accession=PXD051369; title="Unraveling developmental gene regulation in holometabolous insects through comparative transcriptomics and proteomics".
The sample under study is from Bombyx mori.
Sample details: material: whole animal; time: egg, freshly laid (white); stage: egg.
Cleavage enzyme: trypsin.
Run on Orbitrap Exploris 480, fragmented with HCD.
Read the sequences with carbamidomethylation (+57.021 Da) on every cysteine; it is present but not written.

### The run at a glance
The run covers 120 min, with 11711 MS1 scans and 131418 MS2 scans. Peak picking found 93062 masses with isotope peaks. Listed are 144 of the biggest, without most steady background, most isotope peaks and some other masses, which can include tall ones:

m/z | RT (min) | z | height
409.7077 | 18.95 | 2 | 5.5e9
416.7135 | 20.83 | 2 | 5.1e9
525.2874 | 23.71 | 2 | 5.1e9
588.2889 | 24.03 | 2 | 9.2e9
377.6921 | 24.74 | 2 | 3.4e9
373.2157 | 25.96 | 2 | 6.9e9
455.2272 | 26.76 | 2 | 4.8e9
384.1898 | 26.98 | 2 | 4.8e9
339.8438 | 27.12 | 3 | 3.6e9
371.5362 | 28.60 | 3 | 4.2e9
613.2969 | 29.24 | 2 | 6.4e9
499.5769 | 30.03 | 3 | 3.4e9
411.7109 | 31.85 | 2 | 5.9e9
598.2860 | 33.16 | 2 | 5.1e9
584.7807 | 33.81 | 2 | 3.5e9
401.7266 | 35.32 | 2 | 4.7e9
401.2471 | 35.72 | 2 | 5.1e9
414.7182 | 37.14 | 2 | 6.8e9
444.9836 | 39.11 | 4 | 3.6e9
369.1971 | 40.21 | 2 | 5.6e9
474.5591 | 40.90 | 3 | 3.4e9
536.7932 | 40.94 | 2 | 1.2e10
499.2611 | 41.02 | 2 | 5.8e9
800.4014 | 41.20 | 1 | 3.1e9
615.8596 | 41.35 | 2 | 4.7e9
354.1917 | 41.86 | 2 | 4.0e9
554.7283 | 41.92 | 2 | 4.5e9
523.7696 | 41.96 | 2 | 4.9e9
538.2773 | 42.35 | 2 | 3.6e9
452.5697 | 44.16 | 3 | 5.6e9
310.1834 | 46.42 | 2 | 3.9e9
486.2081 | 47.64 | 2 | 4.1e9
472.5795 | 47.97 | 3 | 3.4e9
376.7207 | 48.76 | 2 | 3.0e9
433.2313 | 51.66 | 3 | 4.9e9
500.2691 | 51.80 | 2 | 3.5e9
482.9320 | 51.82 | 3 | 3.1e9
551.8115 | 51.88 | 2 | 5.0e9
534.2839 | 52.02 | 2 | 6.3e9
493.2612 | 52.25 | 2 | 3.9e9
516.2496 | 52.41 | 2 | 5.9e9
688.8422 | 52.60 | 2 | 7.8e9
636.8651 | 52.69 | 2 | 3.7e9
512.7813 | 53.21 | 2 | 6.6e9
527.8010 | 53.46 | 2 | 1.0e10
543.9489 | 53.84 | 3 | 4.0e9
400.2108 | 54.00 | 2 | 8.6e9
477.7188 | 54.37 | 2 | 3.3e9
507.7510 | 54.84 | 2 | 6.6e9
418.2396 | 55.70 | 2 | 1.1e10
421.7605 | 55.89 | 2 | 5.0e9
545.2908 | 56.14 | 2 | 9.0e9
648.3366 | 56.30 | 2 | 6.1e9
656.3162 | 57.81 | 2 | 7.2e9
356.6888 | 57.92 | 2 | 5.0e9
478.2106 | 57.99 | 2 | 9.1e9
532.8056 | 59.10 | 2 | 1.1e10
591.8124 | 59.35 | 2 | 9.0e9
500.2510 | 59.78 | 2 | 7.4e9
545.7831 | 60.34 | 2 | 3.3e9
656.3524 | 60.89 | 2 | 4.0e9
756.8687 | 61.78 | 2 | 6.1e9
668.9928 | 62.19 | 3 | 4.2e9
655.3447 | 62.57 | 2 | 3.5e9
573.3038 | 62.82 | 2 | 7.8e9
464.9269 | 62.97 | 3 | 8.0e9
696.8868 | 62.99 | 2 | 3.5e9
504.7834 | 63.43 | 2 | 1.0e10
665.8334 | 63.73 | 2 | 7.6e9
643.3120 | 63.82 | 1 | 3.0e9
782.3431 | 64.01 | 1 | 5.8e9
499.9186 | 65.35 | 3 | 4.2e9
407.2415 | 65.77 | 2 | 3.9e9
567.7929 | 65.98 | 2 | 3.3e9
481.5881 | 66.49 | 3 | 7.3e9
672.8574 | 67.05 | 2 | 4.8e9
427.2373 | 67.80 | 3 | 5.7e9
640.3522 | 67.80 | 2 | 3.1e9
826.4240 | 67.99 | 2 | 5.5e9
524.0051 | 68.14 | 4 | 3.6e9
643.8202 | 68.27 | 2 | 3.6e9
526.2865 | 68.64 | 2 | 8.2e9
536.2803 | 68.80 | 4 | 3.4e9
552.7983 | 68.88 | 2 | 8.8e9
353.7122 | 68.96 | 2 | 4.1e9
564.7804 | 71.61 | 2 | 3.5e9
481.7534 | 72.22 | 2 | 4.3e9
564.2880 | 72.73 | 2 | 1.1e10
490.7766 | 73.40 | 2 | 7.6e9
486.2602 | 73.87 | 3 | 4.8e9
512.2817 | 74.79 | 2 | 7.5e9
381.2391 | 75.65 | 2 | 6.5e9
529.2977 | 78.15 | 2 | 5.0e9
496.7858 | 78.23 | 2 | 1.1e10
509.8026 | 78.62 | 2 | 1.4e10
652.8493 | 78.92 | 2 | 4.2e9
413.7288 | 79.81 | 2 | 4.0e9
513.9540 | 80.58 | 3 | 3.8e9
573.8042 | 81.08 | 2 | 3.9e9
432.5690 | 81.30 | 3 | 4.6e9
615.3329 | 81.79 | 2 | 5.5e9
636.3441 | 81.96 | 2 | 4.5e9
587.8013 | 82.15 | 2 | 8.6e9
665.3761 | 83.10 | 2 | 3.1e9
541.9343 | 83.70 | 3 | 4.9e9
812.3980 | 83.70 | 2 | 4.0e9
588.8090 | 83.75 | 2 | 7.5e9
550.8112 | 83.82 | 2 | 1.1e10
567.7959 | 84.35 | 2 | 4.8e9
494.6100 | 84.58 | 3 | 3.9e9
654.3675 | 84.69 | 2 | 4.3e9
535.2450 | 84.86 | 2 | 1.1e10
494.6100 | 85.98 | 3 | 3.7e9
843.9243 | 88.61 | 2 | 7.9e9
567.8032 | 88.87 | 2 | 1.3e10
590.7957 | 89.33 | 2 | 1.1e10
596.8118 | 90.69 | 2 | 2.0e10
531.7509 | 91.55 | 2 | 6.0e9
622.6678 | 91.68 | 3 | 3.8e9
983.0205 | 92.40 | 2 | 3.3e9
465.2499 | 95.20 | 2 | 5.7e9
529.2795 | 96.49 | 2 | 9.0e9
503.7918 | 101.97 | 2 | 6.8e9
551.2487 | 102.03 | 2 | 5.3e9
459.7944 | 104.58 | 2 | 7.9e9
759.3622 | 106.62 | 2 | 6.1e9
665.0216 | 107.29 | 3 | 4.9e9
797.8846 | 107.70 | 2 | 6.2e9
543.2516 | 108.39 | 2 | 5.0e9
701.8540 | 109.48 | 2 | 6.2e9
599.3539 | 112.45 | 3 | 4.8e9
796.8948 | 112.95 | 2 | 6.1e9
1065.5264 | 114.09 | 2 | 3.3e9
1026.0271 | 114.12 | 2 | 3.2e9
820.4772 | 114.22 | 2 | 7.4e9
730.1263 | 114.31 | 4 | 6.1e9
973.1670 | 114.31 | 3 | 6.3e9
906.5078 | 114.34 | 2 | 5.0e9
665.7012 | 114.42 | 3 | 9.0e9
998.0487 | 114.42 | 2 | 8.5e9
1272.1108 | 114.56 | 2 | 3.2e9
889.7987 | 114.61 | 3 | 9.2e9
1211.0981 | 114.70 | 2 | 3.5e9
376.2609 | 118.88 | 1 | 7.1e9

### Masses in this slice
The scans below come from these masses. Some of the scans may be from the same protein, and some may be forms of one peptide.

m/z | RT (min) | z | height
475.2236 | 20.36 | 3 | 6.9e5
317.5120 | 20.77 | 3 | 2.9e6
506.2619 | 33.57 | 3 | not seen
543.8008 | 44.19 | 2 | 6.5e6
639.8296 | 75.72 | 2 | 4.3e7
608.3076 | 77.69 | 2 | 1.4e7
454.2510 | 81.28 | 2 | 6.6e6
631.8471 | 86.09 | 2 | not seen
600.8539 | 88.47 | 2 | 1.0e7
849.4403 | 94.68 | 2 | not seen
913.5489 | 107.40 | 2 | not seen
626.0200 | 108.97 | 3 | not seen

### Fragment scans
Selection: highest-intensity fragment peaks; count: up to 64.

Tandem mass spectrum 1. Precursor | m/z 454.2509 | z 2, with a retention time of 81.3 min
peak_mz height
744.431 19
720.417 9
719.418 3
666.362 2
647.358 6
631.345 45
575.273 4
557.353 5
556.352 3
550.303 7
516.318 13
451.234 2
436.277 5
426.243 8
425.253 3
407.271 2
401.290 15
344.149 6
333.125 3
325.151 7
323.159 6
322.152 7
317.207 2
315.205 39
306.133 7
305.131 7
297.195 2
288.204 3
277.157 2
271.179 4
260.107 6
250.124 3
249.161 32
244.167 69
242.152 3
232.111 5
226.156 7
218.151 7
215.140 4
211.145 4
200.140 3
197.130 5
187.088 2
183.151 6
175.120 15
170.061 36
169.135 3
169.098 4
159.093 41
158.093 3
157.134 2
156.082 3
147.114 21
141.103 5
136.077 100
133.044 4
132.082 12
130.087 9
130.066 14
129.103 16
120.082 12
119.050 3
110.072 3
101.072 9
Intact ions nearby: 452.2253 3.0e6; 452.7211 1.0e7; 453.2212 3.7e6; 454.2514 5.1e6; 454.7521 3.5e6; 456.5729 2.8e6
Possible sequences:
  YLDDILR (firm)
From: Beta-galactosidase (100302607, A0A8R2R023)
Fragment annotation: Imm-Y at 136.08; y5 at 631.35; a2 at 249.16; y6 at 744.43; y1 at 175.12; y3 at 401.29; y4 at 516.32; int(LDD) at 344.15; y2-17 at 271.18; y2 at 288.20; y1-17 at 158.09; b2 at 277.16

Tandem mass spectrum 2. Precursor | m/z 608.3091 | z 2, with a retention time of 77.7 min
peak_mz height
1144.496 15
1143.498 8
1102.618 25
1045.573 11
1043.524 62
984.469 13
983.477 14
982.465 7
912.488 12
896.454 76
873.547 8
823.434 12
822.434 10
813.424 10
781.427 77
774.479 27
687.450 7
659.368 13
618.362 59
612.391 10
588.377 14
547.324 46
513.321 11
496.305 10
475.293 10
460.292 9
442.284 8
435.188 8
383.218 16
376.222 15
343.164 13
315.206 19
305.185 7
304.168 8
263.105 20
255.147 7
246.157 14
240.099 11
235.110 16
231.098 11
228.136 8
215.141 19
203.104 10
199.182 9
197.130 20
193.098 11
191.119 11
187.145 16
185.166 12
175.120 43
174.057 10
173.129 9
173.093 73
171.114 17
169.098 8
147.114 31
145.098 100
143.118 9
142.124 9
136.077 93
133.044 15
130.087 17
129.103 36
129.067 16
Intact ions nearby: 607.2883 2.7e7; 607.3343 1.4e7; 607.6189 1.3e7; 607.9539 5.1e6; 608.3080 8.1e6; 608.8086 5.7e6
Possible sequences:
  TAFDYASTLAR (firm)
From: Beta-galactosidase (100302607, A0A8R2R023)
Fragment annotation: a2 at 145.10; Imm-Y at 136.08; y7 at 781.43; y8 at 896.45; b2 at 173.09; y9 at 1043.52; y6 at 618.36; y5 at 547.32; y1 at 175.12; int(TL-18) at 197.13; int(FD) at 263.11; int(TL) at 215.14; int(YA) at 235.11; int(TL-28) at 187.15; y2 at 246.16; y4 at 460.29; y4-18 at 442.28; b4 at 435.19
Probable second peptide in the scan: IGGDVSVLVAGTK, 2+, precursor 608.36. Ions: y1 at 147.11; b2 at 171.11; b3 at 228.14; y3 at 305.19; b4 at 343.16; y4 at 376.22; y5 at 475.29; y6 at 588.38; y7 at 687.45; y8 at 774.48; y9 at 873.55; y12 at 1102.62

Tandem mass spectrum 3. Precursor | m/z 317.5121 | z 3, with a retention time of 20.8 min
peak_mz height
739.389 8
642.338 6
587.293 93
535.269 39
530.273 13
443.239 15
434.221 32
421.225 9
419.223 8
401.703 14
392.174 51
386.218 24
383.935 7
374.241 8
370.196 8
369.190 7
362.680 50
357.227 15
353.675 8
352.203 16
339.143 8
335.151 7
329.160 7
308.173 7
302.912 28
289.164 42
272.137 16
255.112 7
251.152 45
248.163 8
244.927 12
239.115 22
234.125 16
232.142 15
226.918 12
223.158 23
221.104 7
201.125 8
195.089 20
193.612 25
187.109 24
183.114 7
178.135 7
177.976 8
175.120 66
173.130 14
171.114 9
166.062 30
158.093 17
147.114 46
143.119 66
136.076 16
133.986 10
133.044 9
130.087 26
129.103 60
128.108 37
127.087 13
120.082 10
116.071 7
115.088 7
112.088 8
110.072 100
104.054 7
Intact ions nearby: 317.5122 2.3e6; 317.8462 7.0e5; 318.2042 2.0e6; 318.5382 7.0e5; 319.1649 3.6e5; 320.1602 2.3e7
Possible sequences:
  LLHGSGPNR (firm)
From: phytanoyl-CoA dioxygenase (692832, Q2F666)
Fragment annotation: Imm-H at 110.07; y6 at 587.29; y1 at 175.12; y7^2+ at 362.68; y2 at 289.16; y3^2+ at 193.61; y3 at 386.22; y1-17 at 158.09; y2-17 at 272.14; y4 at 443.24; y5 at 530.27; y7-18^2+ at 353.68; y8^2+ at 419.22; Imm-R-17 at 112.09; int(HGSG) at 339.14; int(LHG) at 308.17; y3-17 at 369.19

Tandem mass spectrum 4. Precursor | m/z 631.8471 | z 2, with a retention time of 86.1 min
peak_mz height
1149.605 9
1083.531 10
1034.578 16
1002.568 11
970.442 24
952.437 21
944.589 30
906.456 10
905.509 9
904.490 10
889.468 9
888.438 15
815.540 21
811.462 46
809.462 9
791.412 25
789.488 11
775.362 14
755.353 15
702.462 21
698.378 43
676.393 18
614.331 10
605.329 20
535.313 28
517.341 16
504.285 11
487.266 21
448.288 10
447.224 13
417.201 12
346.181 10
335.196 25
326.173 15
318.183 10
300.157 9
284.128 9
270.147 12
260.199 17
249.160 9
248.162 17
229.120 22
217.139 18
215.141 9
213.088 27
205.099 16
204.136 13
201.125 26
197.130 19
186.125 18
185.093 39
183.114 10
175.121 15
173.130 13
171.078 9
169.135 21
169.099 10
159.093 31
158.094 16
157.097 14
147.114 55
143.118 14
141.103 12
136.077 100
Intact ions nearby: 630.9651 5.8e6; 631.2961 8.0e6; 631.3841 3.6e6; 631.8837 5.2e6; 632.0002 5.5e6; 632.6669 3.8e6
Possible sequences:
  LDSGTITSDILK (good)
From: Beta-galactosidase (100302607, A0A8R2R023)
Fragment annotation: y1 at 147.11; a2 at 201.13; b2 at 229.12; y6 at 676.39; y2 at 260.20; y10 at 1034.58; y11 at 1149.61

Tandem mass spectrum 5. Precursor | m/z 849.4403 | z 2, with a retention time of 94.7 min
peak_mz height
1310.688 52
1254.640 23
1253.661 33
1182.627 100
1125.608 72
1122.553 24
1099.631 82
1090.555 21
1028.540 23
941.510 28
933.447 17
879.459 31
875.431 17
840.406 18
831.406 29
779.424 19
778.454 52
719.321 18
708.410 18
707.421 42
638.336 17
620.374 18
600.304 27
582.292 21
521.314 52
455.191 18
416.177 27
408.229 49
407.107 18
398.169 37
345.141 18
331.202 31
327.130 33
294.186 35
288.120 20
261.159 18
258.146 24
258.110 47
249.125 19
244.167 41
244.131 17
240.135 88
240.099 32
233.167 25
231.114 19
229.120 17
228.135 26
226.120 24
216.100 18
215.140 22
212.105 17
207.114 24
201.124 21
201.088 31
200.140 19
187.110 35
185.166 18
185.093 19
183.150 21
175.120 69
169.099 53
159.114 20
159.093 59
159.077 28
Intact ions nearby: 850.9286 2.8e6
Possible sequences:
  VSAEGAGPSYASVLNFK isolated at M+1 (firm)
From: HTH La-type RNA-binding domain-containing protein (A0A8R2R0S6)
Fragment annotation: y11 at 1182.63; b3-18 at 240.14; y10 at 1125.61; b2-18 at 169.10; y7 at 778.45; y4 at 521.31; y13 at 1310.69; y3 at 408.23; int(AEG) at 258.11; y6 at 707.42; y2 at 294.19; b2 at 187.11; y12 at 1253.66; int(AEG-18) at 240.10; y8 at 941.51; b3 at 258.15; int(AGP) at 226.12; y9 at 1028.54; int(SAE) at 288.12; a2 at 159.11; y5 at 620.37; int(SAEG) at 345.14

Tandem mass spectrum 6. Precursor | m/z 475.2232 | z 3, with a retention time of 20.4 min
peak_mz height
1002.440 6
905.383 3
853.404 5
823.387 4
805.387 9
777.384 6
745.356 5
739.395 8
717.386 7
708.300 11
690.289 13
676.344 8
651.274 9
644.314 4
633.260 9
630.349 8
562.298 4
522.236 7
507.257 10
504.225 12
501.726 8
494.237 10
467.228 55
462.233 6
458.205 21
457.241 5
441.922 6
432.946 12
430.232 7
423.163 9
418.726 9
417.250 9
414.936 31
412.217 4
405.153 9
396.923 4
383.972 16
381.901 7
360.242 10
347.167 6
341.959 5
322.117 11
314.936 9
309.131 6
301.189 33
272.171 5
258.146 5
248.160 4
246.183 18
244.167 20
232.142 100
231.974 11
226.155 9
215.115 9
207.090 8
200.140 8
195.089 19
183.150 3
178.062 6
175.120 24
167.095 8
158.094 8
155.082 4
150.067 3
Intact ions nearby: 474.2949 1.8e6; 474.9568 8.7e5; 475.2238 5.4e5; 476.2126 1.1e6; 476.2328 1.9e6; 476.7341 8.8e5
Possible sequences:
  GHNLPCTHSSTGR (firm)
From: Beta-galactosidase (100302607, A0A8R2R023)
Fragment annotation: y2 at 232.14; y1 at 175.12; b2 at 195.09; y5 at 507.26; y2-17 at 215.12; y3^2+ at 167.10; y1-17 at 158.09; y9^2+ at 501.73; b3 at 309.13; y9 at 1002.44; y7 at 745.36; y6 at 644.31; y8 at 905.38

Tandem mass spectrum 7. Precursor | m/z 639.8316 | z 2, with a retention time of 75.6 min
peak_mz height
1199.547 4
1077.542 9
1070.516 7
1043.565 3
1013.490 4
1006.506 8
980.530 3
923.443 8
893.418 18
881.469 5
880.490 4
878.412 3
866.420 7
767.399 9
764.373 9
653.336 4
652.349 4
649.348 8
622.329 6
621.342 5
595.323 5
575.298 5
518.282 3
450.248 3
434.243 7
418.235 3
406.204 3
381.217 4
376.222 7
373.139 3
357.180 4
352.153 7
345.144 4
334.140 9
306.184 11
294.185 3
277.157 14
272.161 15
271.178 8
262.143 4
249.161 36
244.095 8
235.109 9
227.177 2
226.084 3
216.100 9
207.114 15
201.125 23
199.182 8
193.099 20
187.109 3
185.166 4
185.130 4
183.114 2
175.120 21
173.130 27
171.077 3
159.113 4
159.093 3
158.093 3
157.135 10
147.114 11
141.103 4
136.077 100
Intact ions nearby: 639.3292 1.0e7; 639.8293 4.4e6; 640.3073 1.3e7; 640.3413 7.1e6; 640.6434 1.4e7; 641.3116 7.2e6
Possible sequences:
  SLAIEDAQAGFR isolated at M+1 (firm)
From: HTH La-type RNA-binding domain-containing protein (A0A8R2R0S6)
Fragment annotation: a2 at 173.13; b2 at 201.13; y1 at 175.12; y8 at 893.42; b3 at 272.16; y10 at 1077.54; y7 at 764.37; y9 at 1006.51; y6 at 649.35; y1-17 at 158.09; y4 at 450.25; b2-18 at 183.11

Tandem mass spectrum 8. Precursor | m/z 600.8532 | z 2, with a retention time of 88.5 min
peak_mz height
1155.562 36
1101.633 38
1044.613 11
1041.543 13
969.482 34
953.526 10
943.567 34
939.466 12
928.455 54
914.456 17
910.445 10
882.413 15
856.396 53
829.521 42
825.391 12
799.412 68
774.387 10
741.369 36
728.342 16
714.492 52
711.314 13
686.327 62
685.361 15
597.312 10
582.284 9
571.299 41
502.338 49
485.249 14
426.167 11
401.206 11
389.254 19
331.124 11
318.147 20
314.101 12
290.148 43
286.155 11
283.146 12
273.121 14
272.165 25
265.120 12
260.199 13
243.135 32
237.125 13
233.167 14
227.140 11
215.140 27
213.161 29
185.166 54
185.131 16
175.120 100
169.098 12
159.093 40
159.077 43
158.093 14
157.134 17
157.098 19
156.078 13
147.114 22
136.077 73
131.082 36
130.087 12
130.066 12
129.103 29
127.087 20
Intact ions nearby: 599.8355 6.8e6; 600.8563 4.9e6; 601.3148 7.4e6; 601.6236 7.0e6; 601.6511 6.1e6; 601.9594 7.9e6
Possible sequences:
  VGTNDIVLTLR (firm)
From: Beta-galactosidase (100302607, A0A8R2R023)
Fragment annotation: y1 at 175.12; y6 at 714.49; y4 at 502.34; y7 at 829.52; y10 at 1101.63; y8 at 943.57; a2 at 129.10; b2 at 157.10; y3 at 389.25; y1-17 at 158.09; int(GTN) at 273.12; y9 at 1044.61
Probable second peptide in the scan: LM[Oxidation]DRELFGPQDFYR, 3+, precursor 601.62. Ions: y5 at 728.34; b6 at 774.39; y6 at 825.39; y7 at 882.41

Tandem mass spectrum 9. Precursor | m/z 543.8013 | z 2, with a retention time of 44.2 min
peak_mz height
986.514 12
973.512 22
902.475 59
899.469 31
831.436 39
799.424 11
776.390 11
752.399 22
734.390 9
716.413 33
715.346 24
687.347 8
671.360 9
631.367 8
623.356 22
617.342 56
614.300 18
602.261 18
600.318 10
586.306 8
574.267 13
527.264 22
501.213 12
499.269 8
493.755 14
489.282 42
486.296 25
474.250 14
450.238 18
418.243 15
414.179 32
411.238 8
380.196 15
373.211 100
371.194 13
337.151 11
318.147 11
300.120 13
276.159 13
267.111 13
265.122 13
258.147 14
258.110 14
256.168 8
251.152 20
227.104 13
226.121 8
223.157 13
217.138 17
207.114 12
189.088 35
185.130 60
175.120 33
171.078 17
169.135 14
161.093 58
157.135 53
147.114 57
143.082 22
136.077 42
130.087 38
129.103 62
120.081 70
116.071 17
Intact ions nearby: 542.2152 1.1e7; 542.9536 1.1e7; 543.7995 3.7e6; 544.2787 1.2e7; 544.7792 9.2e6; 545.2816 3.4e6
Possible sequences:
  LAADVQAAATR (firm)
From: phytanoyl-CoA dioxygenase (692832, Q2F666)
Fragment annotation: b2 at 185.13; y9 at 902.48; y6 at 617.34; a2 at 157.14; y5 at 489.28; y8 at 831.44; y7 at 716.41; y1 at 175.12; y10 at 973.51; y4 at 418.24; int(AAD) at 258.11; b4 at 371.19; y6-17 at 600.32; b3 at 256.17
Probable second peptide in the scan: TSFEHLPEK, 2+, precursor 544.28. Ions: y1 at 147.11; b2 at 189.09; y2 at 276.16; y3 at 373.21; y4 at 486.30; b5 at 602.26; y5 at 623.36; b6 at 715.35; y6 at 752.40; y7 at 899.47

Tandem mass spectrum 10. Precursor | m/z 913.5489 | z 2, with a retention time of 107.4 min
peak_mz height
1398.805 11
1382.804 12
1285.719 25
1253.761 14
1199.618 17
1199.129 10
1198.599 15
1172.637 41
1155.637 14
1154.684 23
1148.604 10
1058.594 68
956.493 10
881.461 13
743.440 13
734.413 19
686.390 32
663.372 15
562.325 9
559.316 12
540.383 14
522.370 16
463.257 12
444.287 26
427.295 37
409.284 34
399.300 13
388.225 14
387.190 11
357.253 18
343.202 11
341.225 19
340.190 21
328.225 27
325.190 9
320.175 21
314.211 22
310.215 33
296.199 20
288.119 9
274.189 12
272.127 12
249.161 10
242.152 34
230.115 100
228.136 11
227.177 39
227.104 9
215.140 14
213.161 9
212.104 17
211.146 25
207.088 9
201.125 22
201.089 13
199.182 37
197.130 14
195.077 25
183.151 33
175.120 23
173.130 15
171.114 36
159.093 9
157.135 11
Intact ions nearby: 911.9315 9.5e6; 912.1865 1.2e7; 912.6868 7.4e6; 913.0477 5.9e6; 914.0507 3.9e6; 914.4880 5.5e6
Possible sequences:
  ILTVLINPNIATVQTSK isolated at M+1 (firm)
From: Beta-galactosidase (100302607, A0A8R2R023)
Fragment annotation: y10 at 1058.59; y11 at 1172.64; b2 at 227.18; b4 at 427.30; a2 at 199.18; b4-18 at 409.28; b3-18 at 310.22; b3 at 328.23; y12 at 1285.72; int(LTV) at 314.21; int(LTV-18) at 296.20; y7 at 734.41; b5-18 at 522.37; y6 at 663.37; b5 at 540.38; a4 at 399.30; y4 at 463.26; y13 at 1398.81; int(INP) at 325.19; y5 at 562.33

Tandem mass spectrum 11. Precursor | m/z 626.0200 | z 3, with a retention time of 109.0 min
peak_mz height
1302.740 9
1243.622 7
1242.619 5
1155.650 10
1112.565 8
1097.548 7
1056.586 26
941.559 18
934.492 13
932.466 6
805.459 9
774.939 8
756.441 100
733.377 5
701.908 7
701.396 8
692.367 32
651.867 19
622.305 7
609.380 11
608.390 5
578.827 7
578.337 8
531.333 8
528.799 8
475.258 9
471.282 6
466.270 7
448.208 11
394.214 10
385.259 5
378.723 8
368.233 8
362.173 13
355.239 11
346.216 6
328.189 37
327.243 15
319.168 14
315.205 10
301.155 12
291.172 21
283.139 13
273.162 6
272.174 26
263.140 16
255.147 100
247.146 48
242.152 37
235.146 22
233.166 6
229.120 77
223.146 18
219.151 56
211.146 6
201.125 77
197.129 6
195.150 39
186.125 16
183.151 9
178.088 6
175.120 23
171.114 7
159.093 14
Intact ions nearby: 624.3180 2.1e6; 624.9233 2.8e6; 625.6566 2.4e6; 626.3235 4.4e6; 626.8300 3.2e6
Possible sequences:
  DLVFVFVDGKPQGVLSR (firm)
From: Beta-galactosidase (100302607, A0A8R2R023)
Fragment annotation: y7 at 756.44; a2 at 201.13; b2 at 229.12; b3 at 328.19; y10 at 1056.59; y1 at 175.12; y12^2+ at 651.87; y9 at 941.56; int(FVD) at 362.17; int(DGK) at 301.16; int(FVF) at 394.21; y11 at 1155.65; b4 at 475.26; y12 at 1302.74; y11^2+ at 578.34; y13^2+ at 701.40; y14^2+ at 774.94; y7^2+ at 378.72; y10^2+ at 528.80; y5 at 531.33; int(VFV) at 346.22; y9^2+ at 471.28

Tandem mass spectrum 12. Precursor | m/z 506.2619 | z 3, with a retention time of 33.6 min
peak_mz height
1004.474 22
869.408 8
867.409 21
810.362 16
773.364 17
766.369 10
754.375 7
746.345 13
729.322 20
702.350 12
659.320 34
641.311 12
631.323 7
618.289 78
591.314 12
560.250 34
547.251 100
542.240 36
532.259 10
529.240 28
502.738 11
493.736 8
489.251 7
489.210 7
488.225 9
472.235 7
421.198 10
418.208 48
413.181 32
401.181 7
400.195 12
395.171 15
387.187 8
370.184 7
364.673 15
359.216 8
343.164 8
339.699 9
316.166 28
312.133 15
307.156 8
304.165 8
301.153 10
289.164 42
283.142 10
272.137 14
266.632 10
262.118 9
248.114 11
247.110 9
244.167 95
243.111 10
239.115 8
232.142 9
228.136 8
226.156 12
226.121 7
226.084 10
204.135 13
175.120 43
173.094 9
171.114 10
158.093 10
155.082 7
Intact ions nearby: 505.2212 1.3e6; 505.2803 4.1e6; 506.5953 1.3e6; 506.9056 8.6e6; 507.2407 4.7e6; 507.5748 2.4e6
Possible sequences:
  LGGSVVHTDATSSSAK (good)
From: Beta-galactosidase (100302607, A0A8R2R023)
Fragment annotation: y10 at 1004.47; y9 at 867.41; b14-18^2+ at 641.31; y15^2+ at 702.35; y10^2+ at 502.74; b2 at 171.11; y8 at 766.37; b3 at 228.14; y10-18^2+ at 493.74
Probable second peptide in the scan: SSHTFVNQAEENR, 3+, precursor 506.91. Ions: y1 at 175.12; y2 at 289.16; b3 at 312.13; b4 at 413.18; y3 at 418.21; y4 at 547.25; b5 at 560.25; y5 at 618.29; b6 at 659.32; y6 at 746.35; b7 at 773.36

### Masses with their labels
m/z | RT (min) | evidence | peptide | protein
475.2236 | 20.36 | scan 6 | GHNLPCTHSSTGR | Beta-galactosidase (A0A8R2R023)
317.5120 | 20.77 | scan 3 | LLHGSGPNR | phytanoyl-CoA dioxygenase (Q2F666)
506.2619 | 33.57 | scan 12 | LGGSVVHTDATSSSAK | Beta-galactosidase (A0A8R2R023)
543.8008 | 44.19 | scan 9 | LAADVQAAATR | phytanoyl-CoA dioxygenase (Q2F666)
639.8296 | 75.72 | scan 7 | SLAIEDAQAGFR isolated at M+1 | HTH La-type RNA-binding domain-containing protein (A0A8R2R0S6)
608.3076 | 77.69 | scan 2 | TAFDYASTLAR | Beta-galactosidase (A0A8R2R023)
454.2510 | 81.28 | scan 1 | YLDDILR | Beta-galactosidase (A0A8R2R023)
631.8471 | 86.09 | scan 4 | LDSGTITSDILK | Beta-galactosidase (A0A8R2R023)
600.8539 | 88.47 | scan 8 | VGTNDIVLTLR | Beta-galactosidase (A0A8R2R023)
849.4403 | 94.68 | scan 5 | VSAEGAGPSYASVLNFK isolated at M+1 | HTH La-type RNA-binding domain-containing protein (A0A8R2R0S6)
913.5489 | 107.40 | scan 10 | ILTVLINPNIATVQTSK isolated at M+1 | Beta-galactosidase (A0A8R2R023)
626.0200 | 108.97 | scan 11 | DLVFVFVDGKPQGVLSR | Beta-galactosidase (A0A8R2R023)

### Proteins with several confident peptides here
- Scans 1, 2, 4, 6, 8, 10, 11 and 12: 8 peptides of Beta-galactosidase (100302607, A0A8R2R023). These scans cover residues 299-309, 457-473, 996-1008, 1142-1158, 1568-1579, 2232-2242, 2669-2675 and 2701-2716 of its 2942 residues.
- Scans 3 and 9: 2 peptides of phytanoyl-CoA dioxygenase (692832, Q2F666). These scans cover residues 227-235 and 265-275 of its 300 residues.
- Scans 5 and 7: 2 peptides of HTH La-type RNA-binding domain-containing protein (A0A8R2R0S6). These scans cover residues 5-21 and 1072-1083 of its 1263 residues.